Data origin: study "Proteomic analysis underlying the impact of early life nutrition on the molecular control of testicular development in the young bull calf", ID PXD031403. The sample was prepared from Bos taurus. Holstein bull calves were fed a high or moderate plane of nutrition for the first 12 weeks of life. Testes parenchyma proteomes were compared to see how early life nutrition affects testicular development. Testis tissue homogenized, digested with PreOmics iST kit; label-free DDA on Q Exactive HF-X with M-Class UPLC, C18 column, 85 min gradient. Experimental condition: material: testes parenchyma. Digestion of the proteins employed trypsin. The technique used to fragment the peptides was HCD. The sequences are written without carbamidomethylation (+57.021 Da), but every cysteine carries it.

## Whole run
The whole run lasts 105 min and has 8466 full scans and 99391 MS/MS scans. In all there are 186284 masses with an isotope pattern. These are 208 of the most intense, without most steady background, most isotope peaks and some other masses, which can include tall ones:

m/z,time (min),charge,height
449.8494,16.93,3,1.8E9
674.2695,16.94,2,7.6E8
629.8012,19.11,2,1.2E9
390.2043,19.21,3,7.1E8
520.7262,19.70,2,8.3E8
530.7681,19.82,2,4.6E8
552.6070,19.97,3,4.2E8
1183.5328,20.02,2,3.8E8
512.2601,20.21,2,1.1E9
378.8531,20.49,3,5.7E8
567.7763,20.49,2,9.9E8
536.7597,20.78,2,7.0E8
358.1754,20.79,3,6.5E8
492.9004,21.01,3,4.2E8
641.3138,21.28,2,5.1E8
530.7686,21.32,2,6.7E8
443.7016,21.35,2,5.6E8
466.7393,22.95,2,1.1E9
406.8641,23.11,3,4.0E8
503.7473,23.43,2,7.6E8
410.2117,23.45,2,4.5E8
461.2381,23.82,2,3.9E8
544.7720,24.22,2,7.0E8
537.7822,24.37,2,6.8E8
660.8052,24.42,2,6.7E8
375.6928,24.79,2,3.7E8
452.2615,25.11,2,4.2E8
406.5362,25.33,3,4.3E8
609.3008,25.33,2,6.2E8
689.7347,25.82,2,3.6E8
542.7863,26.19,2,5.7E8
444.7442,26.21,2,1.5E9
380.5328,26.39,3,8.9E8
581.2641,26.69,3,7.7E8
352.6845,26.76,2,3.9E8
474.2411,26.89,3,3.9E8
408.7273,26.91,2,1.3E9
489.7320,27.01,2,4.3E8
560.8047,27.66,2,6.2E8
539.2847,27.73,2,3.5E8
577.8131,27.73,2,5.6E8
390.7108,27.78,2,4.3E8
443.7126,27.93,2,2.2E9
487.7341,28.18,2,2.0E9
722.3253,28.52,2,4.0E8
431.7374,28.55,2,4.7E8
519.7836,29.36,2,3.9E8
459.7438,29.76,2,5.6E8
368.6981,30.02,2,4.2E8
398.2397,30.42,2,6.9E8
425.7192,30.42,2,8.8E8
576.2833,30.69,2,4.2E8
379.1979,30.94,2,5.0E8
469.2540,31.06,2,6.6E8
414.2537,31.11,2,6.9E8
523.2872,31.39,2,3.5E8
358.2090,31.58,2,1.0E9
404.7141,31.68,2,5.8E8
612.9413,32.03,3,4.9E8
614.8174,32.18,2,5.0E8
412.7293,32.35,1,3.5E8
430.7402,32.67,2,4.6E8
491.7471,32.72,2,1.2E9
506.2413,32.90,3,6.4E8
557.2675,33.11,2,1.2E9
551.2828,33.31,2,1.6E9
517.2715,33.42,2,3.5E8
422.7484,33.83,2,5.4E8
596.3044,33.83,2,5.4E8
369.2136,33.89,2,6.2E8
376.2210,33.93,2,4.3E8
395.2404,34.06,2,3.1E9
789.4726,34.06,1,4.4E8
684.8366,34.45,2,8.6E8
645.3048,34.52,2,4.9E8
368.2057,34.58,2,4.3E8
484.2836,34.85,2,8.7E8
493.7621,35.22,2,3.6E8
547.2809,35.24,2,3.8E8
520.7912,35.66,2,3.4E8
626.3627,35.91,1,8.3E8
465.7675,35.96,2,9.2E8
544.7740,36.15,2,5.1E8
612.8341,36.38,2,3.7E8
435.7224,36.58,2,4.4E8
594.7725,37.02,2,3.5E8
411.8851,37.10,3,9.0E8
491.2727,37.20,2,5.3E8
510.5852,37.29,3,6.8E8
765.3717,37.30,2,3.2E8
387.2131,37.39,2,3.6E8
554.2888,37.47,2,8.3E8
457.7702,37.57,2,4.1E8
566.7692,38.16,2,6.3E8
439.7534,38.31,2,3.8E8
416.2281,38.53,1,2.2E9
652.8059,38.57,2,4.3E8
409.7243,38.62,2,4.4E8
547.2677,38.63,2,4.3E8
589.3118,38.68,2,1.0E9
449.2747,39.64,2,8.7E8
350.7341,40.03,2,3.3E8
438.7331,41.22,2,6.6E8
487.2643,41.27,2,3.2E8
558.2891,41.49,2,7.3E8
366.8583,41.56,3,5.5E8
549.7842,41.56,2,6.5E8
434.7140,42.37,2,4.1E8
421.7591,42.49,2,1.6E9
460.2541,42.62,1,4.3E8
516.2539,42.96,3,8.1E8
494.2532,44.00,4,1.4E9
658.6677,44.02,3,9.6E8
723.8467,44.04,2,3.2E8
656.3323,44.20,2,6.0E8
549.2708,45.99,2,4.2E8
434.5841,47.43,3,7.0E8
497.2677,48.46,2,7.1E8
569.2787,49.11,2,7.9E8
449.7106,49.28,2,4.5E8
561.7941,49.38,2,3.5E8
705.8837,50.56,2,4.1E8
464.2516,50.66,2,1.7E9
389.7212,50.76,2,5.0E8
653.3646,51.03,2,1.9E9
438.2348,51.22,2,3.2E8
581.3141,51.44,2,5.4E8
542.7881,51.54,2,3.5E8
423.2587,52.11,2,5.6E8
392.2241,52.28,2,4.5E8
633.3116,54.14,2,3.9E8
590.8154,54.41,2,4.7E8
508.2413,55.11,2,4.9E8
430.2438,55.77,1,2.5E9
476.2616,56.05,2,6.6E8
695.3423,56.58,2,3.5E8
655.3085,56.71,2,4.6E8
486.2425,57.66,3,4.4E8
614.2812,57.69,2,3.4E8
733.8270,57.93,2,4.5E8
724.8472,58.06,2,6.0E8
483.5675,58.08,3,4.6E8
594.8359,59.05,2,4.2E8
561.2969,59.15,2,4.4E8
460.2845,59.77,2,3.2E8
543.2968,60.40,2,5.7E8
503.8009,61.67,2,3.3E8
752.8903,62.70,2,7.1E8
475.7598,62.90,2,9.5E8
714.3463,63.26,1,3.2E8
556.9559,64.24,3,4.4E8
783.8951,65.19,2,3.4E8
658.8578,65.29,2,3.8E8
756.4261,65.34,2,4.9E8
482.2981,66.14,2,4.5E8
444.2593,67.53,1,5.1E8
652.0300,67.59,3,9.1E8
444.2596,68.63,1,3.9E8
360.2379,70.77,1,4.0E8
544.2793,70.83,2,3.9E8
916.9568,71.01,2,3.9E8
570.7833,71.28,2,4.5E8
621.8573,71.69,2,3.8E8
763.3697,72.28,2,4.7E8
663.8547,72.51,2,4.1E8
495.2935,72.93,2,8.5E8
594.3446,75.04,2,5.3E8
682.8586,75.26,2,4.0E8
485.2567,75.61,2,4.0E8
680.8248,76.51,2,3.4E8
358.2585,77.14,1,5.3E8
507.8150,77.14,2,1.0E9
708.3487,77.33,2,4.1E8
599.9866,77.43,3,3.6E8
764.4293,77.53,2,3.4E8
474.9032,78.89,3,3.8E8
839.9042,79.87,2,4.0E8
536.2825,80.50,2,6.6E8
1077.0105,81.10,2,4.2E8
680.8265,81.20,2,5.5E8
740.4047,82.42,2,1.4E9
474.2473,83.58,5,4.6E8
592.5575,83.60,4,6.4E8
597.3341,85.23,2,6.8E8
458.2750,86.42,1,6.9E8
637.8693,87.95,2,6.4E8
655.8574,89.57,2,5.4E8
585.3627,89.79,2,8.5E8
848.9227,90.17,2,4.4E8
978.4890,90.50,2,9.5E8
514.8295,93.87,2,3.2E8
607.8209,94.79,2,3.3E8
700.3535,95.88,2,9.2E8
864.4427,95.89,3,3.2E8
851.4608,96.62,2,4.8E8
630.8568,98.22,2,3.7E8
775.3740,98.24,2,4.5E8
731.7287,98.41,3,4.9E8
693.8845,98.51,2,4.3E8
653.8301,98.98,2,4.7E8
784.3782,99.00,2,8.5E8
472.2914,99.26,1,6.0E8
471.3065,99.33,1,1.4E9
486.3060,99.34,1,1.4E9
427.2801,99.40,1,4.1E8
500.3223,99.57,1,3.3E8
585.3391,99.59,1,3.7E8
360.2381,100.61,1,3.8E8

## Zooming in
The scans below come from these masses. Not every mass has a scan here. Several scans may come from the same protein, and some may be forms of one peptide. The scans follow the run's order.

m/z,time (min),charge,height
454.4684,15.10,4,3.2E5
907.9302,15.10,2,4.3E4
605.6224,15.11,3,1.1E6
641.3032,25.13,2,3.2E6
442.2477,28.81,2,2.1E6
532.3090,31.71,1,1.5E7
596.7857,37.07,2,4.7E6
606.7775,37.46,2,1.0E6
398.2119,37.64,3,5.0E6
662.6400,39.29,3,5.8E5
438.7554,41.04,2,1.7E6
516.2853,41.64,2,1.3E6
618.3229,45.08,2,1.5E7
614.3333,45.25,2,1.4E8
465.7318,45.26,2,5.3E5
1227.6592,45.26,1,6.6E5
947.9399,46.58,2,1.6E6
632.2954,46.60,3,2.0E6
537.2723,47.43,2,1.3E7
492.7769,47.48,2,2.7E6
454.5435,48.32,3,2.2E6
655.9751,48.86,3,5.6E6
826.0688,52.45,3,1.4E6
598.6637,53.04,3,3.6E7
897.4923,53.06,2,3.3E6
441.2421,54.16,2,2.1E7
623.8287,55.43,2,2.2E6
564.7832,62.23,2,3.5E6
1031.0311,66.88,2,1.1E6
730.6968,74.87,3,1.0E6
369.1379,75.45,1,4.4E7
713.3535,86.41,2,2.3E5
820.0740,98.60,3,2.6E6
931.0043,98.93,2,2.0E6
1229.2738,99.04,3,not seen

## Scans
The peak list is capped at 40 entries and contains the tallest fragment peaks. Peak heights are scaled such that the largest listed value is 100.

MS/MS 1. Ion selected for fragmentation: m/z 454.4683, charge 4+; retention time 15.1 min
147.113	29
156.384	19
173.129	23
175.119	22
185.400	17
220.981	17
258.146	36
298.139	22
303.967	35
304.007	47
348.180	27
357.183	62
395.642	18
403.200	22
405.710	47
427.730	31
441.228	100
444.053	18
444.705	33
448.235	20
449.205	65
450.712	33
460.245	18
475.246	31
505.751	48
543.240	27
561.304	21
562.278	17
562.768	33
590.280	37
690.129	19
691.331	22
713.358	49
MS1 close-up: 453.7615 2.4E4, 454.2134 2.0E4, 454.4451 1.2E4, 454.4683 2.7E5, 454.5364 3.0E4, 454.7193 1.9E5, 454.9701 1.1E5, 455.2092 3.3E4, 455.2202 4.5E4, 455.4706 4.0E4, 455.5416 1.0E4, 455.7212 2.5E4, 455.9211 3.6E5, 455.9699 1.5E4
Fragment matches: y1 (147.113), y2-17 (258.146), int. EPA (298.139), b6-18^2 (348.180), b6^2 (357.183), b7^2 (405.710), b8^2 (441.228), y4 (475.246), b9^2 (505.751), y10-17^2 (543.240), b10^2 (562.768), y5 (590.280), y6 (691.331), b6 (713.358)
Assignment: RKPDSEPAENTDEAQK
Certainty: very strong, 99%
Alternatives: nothing close

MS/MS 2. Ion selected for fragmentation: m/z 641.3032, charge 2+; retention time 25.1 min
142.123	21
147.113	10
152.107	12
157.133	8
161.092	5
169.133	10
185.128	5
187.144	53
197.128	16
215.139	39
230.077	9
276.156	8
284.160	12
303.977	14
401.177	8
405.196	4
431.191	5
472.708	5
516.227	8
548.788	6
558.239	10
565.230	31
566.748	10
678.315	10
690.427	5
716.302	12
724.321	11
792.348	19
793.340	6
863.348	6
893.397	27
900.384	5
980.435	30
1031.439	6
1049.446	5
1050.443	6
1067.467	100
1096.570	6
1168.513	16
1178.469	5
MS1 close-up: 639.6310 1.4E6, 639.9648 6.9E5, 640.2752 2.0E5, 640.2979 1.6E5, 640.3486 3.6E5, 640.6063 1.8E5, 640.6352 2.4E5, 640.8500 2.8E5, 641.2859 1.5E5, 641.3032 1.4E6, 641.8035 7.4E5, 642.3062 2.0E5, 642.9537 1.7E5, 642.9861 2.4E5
Fragment matches: y1 (147.113), a2 (187.144), b2-18 (197.128), b2 (215.139), y2 (276.156), b3-18 (284.160), y3 (405.196), y4 (565.230), y5 (678.315), y6 (792.348), y7 (893.397), y8 (980.435), y9-18 (1049.446), y9-17 (1050.443), y9 (1067.467), y10 (1168.513)
Assignment: LTSSTNICEEK
Certainty: very strong, 99%
Alternatives: nothing close

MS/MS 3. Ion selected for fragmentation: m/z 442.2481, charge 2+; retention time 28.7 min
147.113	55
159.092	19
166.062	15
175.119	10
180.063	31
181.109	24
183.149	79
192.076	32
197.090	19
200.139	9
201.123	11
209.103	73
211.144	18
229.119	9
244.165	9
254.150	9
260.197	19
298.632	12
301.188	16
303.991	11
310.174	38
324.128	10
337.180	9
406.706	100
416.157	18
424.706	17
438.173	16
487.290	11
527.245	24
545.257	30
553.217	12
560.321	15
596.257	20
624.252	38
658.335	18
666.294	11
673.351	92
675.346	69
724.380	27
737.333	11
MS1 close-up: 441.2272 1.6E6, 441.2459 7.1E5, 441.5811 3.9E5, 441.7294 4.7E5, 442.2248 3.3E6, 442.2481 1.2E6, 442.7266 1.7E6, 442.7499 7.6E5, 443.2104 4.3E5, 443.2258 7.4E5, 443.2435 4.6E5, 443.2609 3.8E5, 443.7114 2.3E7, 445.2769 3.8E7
Fragment matches: none
Assignment: none found

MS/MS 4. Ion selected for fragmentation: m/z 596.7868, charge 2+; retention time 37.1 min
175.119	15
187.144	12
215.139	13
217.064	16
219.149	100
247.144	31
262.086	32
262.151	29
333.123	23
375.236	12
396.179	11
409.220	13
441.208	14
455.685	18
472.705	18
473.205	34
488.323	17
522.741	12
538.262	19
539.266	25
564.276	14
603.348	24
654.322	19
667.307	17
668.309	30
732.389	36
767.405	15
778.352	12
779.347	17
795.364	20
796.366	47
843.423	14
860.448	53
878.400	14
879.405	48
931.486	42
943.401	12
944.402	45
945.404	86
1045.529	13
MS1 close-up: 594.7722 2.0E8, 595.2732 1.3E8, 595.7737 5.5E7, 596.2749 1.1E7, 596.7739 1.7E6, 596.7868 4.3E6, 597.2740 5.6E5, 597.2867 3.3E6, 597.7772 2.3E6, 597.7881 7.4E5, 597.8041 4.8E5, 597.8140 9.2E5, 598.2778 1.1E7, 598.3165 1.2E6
Fragment matches: y1 (175.119), b2 (262.086), y2 (262.151), b3 (333.123), y3 (375.236), y4 (488.323), y5 (603.348), y6 (732.389), y7-17 (843.423), y7 (860.448), y8 (931.486), y9 (1045.529)
Assignment: M[+15.9949]NAQEDLLSR
Certainty: very strong, 99%
Alternatives: nothing close

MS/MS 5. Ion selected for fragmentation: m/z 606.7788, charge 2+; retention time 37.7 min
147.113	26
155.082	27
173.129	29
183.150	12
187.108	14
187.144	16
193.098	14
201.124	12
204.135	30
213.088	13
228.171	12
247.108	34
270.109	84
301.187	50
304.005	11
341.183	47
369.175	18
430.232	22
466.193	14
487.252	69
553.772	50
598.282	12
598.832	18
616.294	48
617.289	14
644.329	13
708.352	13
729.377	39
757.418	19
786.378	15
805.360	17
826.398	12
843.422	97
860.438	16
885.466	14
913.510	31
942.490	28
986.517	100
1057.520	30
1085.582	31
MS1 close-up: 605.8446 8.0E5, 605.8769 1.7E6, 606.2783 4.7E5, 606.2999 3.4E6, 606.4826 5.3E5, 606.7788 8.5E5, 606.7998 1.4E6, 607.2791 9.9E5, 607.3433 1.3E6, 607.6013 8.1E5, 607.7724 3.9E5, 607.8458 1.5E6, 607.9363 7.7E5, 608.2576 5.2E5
Fragment matches: a2 (193.098), y7 (805.360)
Assignment: GYSVDVDTEAR with an M+1 precursor
Certainty: weak, 50%
Alternatives: nothing close

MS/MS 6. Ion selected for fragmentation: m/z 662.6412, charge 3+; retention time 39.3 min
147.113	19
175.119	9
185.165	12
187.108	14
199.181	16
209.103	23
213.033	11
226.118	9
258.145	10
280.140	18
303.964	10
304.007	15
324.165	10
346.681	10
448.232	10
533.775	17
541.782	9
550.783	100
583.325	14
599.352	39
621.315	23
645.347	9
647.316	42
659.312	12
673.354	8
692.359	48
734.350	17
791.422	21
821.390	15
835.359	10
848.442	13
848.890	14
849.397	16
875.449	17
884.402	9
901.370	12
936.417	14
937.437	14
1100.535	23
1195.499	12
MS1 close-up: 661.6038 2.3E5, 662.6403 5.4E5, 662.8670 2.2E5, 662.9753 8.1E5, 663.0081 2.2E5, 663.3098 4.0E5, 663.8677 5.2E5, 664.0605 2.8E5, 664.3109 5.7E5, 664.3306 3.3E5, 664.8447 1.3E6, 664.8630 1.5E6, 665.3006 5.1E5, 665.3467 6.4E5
Fragment matches: y1 (147.113), b2 (209.103), b3 (280.140), y6^2 (324.165), b7^2 (346.681), b6 (621.315), y6 (647.316), b7 (692.359), y7 (734.350), b8 (791.422), y8 (821.390), b9 (848.442), y9 (936.417), y12 (1195.499)
Assignment: AHAPMIAVGSDDSSPNAM[+15.9949]AK
Certainty: very strong, 99%
Alternatives: nothing close

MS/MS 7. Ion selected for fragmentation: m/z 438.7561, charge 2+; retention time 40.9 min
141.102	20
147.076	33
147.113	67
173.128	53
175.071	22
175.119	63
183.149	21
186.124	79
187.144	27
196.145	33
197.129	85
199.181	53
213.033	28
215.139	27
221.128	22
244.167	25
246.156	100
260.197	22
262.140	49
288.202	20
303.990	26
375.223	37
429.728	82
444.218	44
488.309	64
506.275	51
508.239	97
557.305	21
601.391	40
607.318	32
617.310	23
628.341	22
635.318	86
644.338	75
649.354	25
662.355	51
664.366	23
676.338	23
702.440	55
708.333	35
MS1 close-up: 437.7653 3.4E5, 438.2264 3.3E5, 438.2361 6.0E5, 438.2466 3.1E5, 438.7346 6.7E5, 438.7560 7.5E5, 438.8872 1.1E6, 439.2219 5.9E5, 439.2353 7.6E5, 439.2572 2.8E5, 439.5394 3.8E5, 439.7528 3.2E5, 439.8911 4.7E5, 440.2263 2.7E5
Fragment matches: a2 (147.076), y1 (147.113), b2 (175.071), y2 (262.140), y3 (375.223), y4 (488.309), y5 (601.391), y6 (702.440)
Assignment: SSTLLIDK
Certainty: very strong, 99%
Alternatives: nothing close

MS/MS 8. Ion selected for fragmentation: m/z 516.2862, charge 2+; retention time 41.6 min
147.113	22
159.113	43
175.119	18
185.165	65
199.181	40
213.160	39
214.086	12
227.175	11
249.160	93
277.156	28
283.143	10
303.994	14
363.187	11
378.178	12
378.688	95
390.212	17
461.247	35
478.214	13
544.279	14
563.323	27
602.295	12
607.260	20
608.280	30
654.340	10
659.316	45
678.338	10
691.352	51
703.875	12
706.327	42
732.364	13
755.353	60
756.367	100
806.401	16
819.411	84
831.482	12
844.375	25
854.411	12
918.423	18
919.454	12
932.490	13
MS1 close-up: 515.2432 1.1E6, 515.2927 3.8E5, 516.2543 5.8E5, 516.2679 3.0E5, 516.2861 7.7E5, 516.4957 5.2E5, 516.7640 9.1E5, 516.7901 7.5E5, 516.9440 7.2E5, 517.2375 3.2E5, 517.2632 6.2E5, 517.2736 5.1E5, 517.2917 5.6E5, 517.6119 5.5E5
Fragment matches: y1 (147.113), a2 (185.165), b2 (213.160), y3 (363.187), y4 (478.214), y5 (607.260), y6 (706.327), y7 (819.411), y8 (932.490)
Assignment: VLLVEDSEK
Certainty: very strong, 99%
Alternatives: nothing close

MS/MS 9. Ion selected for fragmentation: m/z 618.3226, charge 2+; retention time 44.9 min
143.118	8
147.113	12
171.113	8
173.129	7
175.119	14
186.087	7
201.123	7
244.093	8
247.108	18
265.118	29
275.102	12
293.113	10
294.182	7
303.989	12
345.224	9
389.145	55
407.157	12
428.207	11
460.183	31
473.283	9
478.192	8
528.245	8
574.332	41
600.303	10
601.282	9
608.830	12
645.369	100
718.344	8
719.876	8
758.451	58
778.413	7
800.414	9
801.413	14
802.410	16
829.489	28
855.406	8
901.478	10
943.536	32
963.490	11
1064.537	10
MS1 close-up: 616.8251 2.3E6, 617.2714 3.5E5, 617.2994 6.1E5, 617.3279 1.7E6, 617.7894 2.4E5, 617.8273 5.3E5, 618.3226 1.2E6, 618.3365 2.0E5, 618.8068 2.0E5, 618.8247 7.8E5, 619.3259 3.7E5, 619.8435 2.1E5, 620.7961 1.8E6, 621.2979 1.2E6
Fragment matches: int. GI-28 (143.118), int. GI (171.113), y1 (175.119), int. NA (186.087), a2 (265.118), b2-18 (275.102), b2 (293.113), y3 (345.224), b3-18 (389.145), b3 (407.157), b4-18 (460.183), y4 (473.283), b4 (478.192), y5 (574.332), y6 (645.369), y7 (758.451), y8 (829.489), y9 (943.536)
Assignment: EYNALATQGIR
Certainty: very strong, 99%
Alternatives: nothing close

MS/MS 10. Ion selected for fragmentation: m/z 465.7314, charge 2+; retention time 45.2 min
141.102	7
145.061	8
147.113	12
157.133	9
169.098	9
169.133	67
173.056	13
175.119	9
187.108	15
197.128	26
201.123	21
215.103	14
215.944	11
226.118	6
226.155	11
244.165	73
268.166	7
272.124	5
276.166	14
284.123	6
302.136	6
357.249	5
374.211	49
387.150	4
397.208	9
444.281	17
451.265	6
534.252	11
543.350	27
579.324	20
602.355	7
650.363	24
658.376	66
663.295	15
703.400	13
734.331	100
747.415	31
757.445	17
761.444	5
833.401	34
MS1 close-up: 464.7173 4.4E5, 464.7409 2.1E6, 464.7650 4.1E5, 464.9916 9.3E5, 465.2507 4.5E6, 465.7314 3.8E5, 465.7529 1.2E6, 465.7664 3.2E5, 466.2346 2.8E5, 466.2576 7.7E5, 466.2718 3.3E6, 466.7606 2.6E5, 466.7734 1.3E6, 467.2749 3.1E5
Fragment matches: a2 (169.133), y1 (175.119), b2 (197.128), b3 (268.166), y2 (276.166), b4 (397.208), y4 (534.252), y5 (663.295), y6 (734.331), y7 (833.401)
Assignment: PVAEEETR
Certainty: very strong, 99%
Alternatives: nothing close

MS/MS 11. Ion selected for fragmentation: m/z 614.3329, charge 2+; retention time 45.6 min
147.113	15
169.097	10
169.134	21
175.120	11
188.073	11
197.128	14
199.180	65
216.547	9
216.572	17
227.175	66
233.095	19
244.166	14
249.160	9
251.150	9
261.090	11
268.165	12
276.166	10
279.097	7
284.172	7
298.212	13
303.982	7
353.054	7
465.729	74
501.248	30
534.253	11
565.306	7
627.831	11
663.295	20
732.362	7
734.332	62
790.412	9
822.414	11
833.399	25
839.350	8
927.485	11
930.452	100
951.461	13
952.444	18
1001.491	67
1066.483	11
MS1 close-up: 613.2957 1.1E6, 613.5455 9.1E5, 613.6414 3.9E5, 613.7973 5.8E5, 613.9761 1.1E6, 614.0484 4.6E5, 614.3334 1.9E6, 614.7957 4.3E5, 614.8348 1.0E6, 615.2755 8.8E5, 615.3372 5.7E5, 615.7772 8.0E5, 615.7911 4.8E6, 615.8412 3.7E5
Compared with scan 10, the neutral mass is about 297.20 Da heavier. The two peak together, so the shorter may have broken off the longer in the ion source. Shared peaks include scan 10's y1, y2, y4, y5, y6 and y7.
Fragment matches: int. AP (169.097), int. PV-28 (169.134), y1 (175.120), int. PV (197.128), a2 (199.180), b2 (227.175), int. APV (268.165), y2 (276.166), b3 (298.212), y8^2 (465.729), y9^2 (501.248), y4 (534.253), y5 (663.295), y6 (734.332), y7 (833.399), y8 (930.452), y9 (1001.491)
Assignment: LIAPVAEEETR
Certainty: very strong, 99%
Alternatives: nothing close

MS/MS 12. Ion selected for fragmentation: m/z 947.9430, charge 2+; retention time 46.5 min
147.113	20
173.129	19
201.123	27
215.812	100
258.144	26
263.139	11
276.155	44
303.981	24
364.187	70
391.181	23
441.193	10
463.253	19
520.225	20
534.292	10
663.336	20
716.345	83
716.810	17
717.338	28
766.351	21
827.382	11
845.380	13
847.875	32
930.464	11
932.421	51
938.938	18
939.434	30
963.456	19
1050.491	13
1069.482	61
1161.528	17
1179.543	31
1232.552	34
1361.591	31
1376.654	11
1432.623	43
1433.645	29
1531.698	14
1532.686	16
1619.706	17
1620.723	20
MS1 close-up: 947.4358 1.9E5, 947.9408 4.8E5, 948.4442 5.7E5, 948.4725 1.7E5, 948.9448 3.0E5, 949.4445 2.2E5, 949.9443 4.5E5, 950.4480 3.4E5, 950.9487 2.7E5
Fragment matches: y1 (147.113), a2 (173.129), b2 (201.123), y2-18 (258.144), int. YV (263.139), y2 (276.155), b3 (364.187), y3 (391.181), b4 (463.253), y4 (520.225), b5 (534.292), b6 (663.336), y6 (716.345), y12^2 (716.810), y13^2 (766.351), y7-18 (827.382), y7 (845.380), y14^2 (847.875), y8 (932.421), precursor-18^2 (938.938), precursor-17^2 (939.434), b8 (963.456), b9 (1050.491), y9 (1069.482), b10-18 (1161.528), b10 (1179.543), y10 (1232.552), y11 (1361.591), y12 (1432.623), y13 (1531.698), b14 (1619.706), b14 M+1 (1620.723)
Assignment: SLYVAEYHSEPVEDEK
Certainty: very strong, 99%
Alternatives: nothing close

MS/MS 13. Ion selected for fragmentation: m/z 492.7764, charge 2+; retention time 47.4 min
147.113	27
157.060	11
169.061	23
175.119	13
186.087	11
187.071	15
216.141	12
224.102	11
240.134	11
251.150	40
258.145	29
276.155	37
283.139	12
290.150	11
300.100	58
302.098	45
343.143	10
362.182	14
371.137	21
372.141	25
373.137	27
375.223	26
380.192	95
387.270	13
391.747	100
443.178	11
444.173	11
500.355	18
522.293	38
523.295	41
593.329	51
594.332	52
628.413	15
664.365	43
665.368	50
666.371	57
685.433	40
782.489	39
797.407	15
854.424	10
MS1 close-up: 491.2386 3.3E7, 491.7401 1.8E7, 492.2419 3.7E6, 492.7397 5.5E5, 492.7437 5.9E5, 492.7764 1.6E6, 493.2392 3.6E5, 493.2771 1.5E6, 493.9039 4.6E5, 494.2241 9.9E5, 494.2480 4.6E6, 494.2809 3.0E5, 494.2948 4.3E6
Fragment matches: y1 (175.119), y3 (387.270), y7^2 (391.747), y4 (500.355), y5 (628.413), y6 (685.433), y7 (782.489)
Assignment: SDPGQLVLR
Certainty: very strong, 99%
Alternatives: nothing close
Probably mixed in: EGMAAFVEK, charge 2, m/z 491.24; its peaks: y1 (147.113), b2 (187.071), y2 (276.155), y3 (375.223), y4 (522.293), y5 (593.329), y6 (664.365)

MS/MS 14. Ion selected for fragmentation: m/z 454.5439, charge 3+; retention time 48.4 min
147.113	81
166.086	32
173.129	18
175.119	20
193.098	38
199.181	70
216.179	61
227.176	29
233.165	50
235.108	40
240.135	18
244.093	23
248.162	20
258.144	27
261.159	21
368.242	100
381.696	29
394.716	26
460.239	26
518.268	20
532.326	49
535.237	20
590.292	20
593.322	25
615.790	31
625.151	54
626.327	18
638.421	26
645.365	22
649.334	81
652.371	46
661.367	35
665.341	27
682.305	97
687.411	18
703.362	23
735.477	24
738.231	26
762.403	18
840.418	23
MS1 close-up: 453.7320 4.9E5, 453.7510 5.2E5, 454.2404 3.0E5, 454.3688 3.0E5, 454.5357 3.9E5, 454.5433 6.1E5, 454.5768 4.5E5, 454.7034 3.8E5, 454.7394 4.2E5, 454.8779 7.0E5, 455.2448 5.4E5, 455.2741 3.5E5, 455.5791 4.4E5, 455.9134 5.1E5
Fragment matches: y1 (147.113), y10^2 (615.790), y6 (703.362), y7 (840.418)
Assignment: MDQFHLDDNVK
Certainty: strong, 90%
Alternatives: nothing close

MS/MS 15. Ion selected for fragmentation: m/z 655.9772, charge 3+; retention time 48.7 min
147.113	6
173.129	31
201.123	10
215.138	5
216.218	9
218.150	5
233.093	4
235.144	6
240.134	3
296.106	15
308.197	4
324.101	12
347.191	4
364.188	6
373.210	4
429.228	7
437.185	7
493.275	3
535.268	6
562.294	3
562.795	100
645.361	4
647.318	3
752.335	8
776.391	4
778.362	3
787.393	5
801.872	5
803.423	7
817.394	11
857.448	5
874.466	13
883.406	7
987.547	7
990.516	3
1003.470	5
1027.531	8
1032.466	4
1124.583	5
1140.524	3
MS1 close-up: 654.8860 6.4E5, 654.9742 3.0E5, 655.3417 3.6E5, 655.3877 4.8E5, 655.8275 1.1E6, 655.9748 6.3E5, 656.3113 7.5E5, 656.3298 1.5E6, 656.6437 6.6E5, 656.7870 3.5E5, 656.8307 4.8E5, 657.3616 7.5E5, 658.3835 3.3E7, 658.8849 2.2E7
Relative to scan 12, the neutral mass is about 71.04 Da heavier. The peaks in common include that scan's b2 and b3. Shifted by that mass: that scan's y1 to 218.150 (y2 here), y2 to 347.191 (y3 here), y6 to 787.393 (y7 here), y8 to 1003.470 (y9 here), y9 to 1140.524 (y10 here).
Fragment matches: a2 (173.129), b2 (201.123), y2 (218.150), y3 (347.191), b3 (364.188), y13^2 (752.335), y7 (787.393), y14^2 (801.872), y15^2 (883.406), y9 (1003.470), b9-18 (1032.466), y10 (1140.524)
Assignment: SLYVAEYHSEPVEDEKA
Certainty: very strong, 99%
Alternatives: nothing close

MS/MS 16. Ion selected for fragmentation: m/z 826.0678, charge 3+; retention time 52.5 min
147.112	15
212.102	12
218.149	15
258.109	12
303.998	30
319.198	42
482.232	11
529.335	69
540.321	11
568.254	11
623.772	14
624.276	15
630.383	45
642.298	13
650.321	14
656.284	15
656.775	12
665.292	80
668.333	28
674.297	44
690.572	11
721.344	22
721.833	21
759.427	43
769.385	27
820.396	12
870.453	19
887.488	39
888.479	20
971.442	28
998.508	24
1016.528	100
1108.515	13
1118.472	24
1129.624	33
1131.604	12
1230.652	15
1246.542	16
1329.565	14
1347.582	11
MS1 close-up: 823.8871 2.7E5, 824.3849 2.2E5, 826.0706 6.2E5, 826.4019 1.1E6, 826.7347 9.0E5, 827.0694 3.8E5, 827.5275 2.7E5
Fragment matches: y1 (147.112), y2 (218.149), int. EQ (258.109), y3 (319.198), b5 (482.232), y5 (529.335), b12^2 (623.772), b12^2 M+1 (624.276), y6 (630.383), b7-18 (650.321), b13-18^2 (665.292), b7 (668.333), b13^2 (674.297), b14-18^2 (721.833), y7 (759.427), b8 (769.385), precursor-17^3 (820.396), y8-17 (870.453), y8 (887.488), b10 (971.442), y9-18 (998.508), y9 (1016.528), b11 (1118.472), y10 (1129.624), y11 (1230.652), b12 (1246.542), b13-18 (1329.565), b13 (1347.582)
Assignment: SGISHSVTSDM[+15.9949]QTIEQETPITAK
Certainty: very strong, 99%
Alternatives: nothing close

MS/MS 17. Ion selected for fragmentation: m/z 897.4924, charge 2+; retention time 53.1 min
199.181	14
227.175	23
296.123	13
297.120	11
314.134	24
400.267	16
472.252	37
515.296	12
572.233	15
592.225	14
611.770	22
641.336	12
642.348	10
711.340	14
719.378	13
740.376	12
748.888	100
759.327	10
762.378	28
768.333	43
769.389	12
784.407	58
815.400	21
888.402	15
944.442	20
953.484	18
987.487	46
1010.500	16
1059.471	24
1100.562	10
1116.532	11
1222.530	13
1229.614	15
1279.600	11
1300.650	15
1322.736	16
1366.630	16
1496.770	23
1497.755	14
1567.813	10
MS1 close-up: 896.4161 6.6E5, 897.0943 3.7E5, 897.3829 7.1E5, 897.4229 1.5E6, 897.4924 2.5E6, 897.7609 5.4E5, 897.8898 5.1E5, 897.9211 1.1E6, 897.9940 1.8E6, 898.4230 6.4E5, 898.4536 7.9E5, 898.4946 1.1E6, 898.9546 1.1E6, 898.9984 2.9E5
Relative to scan 11, this peptide measures about 566.32 Da heavier. The peaks in common include scan 11's b2. Shifted by that mass, divided by the ion's charge: that scan's y4 to 1100.562 (y9 here), y5 to 1229.614 (y10 here), y6 to 1300.650 (y11 here), y8 to 1496.770 (y13 here), y8^2 to 748.888 (y13^2 here).
Fragment matches: a2 (199.181), b2 (227.175), y4 (472.252), y13-17^2 (740.376), y13^2 (748.888), y14^2 (784.407), y9 (1100.562), y10 (1229.614), y11 (1300.650), b12 (1322.736), y13 (1496.770), y14 (1567.813)
Assignment: LIAPVAEEETRIPNNK
Certainty: strong, 90%
Alternatives: nothing close
Probably mixed in: EQGLSYEPQPPYTER, charge 2, m/z 897.42; its peaks: y6 (762.378), y8 (987.487), y9 (1116.532), y10 (1279.600), y11 (1366.630)

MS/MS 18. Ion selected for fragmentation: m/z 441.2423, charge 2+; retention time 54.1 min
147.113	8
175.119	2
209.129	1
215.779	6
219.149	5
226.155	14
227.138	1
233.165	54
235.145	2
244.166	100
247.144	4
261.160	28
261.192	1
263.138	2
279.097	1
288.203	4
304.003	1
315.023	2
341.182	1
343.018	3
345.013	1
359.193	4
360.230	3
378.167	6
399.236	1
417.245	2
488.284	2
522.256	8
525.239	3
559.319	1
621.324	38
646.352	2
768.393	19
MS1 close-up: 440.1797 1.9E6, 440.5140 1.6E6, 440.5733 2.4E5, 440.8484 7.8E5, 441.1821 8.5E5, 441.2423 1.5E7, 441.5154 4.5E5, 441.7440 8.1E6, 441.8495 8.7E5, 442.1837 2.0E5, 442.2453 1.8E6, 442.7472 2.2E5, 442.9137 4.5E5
Fragment matches: y1 (147.113), int. FV-28 (219.149), y2-18 (226.155), y2-17 (227.138), a2 (233.165), int. VY-28 (235.145), y2 (244.166), int. FV (247.144), b2 (261.160), int. VY (263.138), int. YD (279.097), y3-18 (341.182), y3 (359.193), b3 (360.230), int. VYD (378.167), y4 (522.256), y5 (621.324), y6 (768.393)
Assignment: LFVYDPK
Certainty: very strong, 99%
Alternatives: nothing close

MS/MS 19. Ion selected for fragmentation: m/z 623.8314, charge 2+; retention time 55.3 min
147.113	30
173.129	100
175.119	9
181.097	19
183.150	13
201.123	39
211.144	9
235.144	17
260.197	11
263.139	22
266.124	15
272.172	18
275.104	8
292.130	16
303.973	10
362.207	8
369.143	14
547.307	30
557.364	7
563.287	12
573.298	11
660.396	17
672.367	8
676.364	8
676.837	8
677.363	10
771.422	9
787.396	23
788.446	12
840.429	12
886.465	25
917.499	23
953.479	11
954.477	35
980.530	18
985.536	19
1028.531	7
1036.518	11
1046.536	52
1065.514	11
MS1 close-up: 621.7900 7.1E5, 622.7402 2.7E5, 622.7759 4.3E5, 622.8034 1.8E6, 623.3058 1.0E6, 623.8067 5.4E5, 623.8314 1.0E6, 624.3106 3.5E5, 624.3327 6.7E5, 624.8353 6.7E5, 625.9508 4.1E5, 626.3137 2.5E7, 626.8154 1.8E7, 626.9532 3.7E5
Fragment matches: y1 (147.113), a2 (173.129), b2 (201.123), y2 (260.197), y5 (547.307), y6 (660.396), y7-17 (771.422), y7 (788.446), y8 (917.499), y9-18 (1028.531), y9 (1046.536)
Assignment: SIEEQLGTEIK
Certainty: very strong, 99%
Alternatives: nothing close

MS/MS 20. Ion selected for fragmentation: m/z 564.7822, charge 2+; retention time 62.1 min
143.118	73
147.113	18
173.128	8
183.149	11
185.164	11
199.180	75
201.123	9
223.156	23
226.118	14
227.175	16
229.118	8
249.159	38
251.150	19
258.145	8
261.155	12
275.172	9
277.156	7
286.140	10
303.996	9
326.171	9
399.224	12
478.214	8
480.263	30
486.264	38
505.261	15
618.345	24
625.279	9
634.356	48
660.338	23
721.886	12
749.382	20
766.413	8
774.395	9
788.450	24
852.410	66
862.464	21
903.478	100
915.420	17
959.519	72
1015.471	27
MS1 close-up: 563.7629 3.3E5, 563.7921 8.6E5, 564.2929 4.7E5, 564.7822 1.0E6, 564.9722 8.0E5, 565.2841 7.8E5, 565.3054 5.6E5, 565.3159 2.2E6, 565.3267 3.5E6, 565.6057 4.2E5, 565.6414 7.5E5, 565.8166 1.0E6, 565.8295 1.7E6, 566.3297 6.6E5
Fragment matches: y1 (147.113), a2 (249.159), b2 (277.156), y4 (478.214), y5 (625.279), y8 (852.410), y9 (1015.471)
Assignment: IYGGLFSEDK
Certainty: very strong, 99%
Alternatives: nothing close

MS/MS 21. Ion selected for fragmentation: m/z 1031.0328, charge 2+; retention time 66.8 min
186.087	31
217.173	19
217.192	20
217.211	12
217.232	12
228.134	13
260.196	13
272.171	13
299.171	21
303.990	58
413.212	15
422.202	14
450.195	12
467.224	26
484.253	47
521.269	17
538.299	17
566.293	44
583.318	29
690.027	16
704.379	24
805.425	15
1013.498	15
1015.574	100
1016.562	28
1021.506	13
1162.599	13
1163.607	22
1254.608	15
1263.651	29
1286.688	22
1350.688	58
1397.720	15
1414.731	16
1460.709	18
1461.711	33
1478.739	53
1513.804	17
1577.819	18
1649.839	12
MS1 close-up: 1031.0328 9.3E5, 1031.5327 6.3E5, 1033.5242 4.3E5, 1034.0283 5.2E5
Fragment matches: b2 (186.087), int. NL (228.134), y2 (260.196), b3 (299.171), b4 (413.212), b5-17 (467.224), b5 (484.253), b6-17 (566.293), b6 (583.318), y6 (704.379), y7 (805.425), y9 (1015.574), y10 (1162.599), y11 (1263.651), y12-64 (1286.688), y12 (1350.688), y13-18 (1460.709), y13-17 (1461.711), y13 (1478.739), y14-64 (1513.804), y14 (1577.819)
Assignment: ANLNAVQSTM[+15.9949]PLTSEEVLK
Certainty: very strong, 99%
Alternatives: nothing close

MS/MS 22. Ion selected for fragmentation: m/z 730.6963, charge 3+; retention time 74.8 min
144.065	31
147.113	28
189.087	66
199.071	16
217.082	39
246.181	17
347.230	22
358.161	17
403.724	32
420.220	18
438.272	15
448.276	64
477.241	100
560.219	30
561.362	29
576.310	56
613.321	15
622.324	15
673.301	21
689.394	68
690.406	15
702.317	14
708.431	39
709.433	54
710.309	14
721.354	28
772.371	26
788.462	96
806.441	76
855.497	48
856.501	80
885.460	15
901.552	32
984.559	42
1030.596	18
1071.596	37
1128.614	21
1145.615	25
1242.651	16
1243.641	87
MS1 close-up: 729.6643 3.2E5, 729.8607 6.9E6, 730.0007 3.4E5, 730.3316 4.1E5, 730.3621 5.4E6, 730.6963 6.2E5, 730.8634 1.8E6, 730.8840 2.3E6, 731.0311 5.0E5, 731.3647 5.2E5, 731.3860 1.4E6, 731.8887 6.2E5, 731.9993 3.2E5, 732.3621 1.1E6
Fragment matches: y1 (147.113), y8^2 (403.724), y4 (438.272), y8 (806.441)
Assignment: HGTDLWLDSCVVPPSSPPPK with an M+1 precursor
Certainty: very weak, 35%
Alternatives: nothing close

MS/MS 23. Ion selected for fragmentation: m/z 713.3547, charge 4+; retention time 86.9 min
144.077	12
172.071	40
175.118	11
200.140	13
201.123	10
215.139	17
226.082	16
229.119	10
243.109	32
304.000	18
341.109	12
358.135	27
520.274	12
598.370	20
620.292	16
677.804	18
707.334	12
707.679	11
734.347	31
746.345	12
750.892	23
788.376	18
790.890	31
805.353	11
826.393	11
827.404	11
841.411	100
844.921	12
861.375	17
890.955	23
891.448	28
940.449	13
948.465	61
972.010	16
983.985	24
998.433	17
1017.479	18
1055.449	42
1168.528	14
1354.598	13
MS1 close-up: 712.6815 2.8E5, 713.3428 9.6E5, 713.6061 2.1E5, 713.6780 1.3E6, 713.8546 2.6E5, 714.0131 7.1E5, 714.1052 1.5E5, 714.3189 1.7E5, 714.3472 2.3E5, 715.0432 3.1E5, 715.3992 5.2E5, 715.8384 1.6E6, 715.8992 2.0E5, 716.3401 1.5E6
Fragment matches: a2 (201.123), b2 (229.119), y14^2 (734.347), y16^2 (826.393), y18^2 (940.449), y19^2 (983.985)
Assignment: LDTLVDNLSIDPSSGDVLVGCHPNGQK
Certainty: weak, 60%
Alternatives: nothing close

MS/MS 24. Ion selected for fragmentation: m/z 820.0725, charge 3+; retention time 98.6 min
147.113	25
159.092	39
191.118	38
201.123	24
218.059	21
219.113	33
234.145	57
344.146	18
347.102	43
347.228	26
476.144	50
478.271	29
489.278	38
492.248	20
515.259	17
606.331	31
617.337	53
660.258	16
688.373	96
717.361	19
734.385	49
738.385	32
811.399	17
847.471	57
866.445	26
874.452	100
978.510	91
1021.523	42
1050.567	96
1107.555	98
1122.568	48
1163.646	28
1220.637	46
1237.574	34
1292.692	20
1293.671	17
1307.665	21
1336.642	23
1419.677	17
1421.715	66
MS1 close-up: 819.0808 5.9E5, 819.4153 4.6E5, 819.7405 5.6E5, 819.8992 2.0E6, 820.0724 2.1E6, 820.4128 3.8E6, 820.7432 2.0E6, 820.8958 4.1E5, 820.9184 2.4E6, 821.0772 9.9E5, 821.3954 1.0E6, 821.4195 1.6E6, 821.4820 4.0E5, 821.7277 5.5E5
Fragment matches: imm. W (159.092), a2 (201.123), b3 (344.146), y4 (489.278), y5 (617.337), y6 (688.373), y7 (874.452), y8 (1021.523), y9 (1122.568), b12 (1237.574), b13 (1336.642), b14-18 (1419.677)
Assignment: VEDVVGSHVEDAVTFWAQSINR
Certainty: strong, 90%
Alternatives: nothing close

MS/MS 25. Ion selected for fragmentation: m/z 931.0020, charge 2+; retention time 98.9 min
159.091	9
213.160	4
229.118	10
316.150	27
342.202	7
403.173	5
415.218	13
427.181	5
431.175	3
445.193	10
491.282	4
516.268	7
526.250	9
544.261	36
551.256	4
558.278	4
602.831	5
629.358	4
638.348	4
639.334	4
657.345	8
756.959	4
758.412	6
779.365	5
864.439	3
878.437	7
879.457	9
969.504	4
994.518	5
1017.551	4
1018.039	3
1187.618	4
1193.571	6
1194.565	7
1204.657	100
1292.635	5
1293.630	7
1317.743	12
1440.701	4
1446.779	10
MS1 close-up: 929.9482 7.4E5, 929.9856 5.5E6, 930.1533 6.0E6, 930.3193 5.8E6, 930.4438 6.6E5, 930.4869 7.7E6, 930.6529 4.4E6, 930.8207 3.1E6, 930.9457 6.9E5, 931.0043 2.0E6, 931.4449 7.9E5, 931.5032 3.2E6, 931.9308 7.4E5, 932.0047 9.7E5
Fragment matches: int. IV (213.160), int. DI (229.118), b3 (316.150), int. IVE (342.202), b4 (415.218), y5 (491.282), a5 (516.268), b5-18 (526.250), b5 (544.261), y11^2 (602.831), y6 (638.348), b6-18 (639.334), b6 (657.345), y9 (994.518), y11-17 (1187.618), y11 (1204.657), y12 (1317.743), y13 (1446.779)
Assignment: SDIVEIPLDLQFSSVAK
Certainty: strong, 90%
Alternatives: nothing close

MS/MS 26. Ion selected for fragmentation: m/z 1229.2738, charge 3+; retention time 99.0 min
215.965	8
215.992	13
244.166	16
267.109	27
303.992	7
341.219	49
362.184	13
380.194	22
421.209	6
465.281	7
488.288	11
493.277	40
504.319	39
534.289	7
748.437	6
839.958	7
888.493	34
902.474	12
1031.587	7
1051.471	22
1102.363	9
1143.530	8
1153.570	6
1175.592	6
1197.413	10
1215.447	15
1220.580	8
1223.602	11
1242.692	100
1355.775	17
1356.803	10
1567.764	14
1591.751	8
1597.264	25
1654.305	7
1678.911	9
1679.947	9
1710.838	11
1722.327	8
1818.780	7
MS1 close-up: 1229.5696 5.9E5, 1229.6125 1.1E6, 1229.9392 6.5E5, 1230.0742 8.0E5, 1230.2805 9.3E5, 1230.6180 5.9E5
Fragment matches: b2 (267.109), int. IAVG (341.219), b3-18 (362.184), b3 (380.194), a4 (465.281), b4 (493.277), y4 (504.319), b17-18^2 (902.474), y9 (1153.570), precursor-17^3 (1223.602), b28^2 (1591.751), y28^2 (1597.264)
Assignment: HELLPSVNDIIAVGPEHFYATNDHYFSDPFLK
Certainty: weak, 60%
Alternatives: nothing close

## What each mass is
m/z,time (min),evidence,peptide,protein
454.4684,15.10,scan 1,RKPDSEPAENTDEAQK,ARFGAP3
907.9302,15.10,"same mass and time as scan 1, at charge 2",RKPDSEPAENTDEAQK,ARFGAP3
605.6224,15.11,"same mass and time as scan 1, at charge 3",RKPDSEPAENTDEAQK,ARFGAP3
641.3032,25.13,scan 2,LTSSTNICEEK,STK31
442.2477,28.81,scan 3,unlabelled,-
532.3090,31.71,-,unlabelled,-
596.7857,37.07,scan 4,M[+15.9949]NAQEDLLSR,ARFGAP3
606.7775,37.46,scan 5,GYSVDVDTEAR with an M+1 precursor (only a guess),"STK31, if the peptide is right"
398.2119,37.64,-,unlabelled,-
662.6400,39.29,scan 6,AHAPMIAVGSDDSSPNAM[+15.9949]AK,SEH1L
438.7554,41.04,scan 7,SSTLLIDK,SYNPO
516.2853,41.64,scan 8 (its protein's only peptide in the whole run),VLLVEDSEK,CFAP300 (rests on one peptide)
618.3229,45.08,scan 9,EYNALATQGIR,AAMDC
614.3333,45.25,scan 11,LIAPVAEEETR,LDHB
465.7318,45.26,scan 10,PVAEEETR,LDHB
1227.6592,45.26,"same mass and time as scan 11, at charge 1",LIAPVAEEETR,LDHB
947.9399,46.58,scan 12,SLYVAEYHSEPVEDEK,DDX6
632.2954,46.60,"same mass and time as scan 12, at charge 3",SLYVAEYHSEPVEDEK,DDX6
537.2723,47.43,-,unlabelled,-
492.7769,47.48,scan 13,SDPGQLVLR,STK31
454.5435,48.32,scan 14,MDQFHLDDNVK,STK31
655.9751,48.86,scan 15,SLYVAEYHSEPVEDEKA,DDX6
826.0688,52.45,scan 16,SGISHSVTSDM[+15.9949]QTIEQETPITAK,ARFGAP3
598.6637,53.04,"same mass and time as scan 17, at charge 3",LIAPVAEEETRIPNNK,LDHB
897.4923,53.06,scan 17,LIAPVAEEETRIPNNK,LDHB
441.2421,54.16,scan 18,LFVYDPK,PON2
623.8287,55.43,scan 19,SIEEQLGTEIK,DDX6
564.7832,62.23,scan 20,IYGGLFSEDK,STK31
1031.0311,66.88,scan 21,ANLNAVQSTM[+15.9949]PLTSEEVLK,STK31
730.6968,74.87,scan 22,HGTDLWLDSCVVPPSSPPPK with an M+1 precursor (only a guess),"ARFGAP3, if the peptide is right"
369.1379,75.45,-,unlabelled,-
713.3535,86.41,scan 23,LDTLVDNLSIDPSSGDVLVGCHPNGQK (uncertain),"PON2, if the peptide is right"
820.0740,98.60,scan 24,VEDVVGSHVEDAVTFWAQSINR,STK31
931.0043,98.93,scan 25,SDIVEIPLDLQFSSVAK,STK31
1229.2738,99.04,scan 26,HELLPSVNDIIAVGPEHFYATNDHYFSDPFLK (uncertain),"PON2, if the peptide is right"

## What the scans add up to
- Scans 1, 4 and 16: 3 peptides of ADP-ribosylation factor GTPase-activating protein 3 (ARFGAP3, Q17R07). These scans cover residues 255-264, 315-337 and 405-420 of its 517 residues. Scan 22 may belong here too.
- Scans 2, 13, 14, 20, 21, 24 and 25: 7 peptides of Serine/threonine kinase 31 (STK31, A0AAA9TTV1). These scans cover residues 37-58, 88-97, 129-145, 218-228, 230-238, 819-837 and 942-952 of its 1022 residues. Scan 5 may belong here too.
- Scans 10, 11 and 17: 3 peptides of L-lactate dehydrogenase B chain (LDHB, Q5E9B1). These scans cover residues 8-23 of its 334 residues.
- Scans 12, 15 and 19: 3 peptides of Probable ATP-dependent RNA helicase DDX6 (DDX6, E1BDM8). These scans cover residues 448-458 and 467-483 of its 483 residues.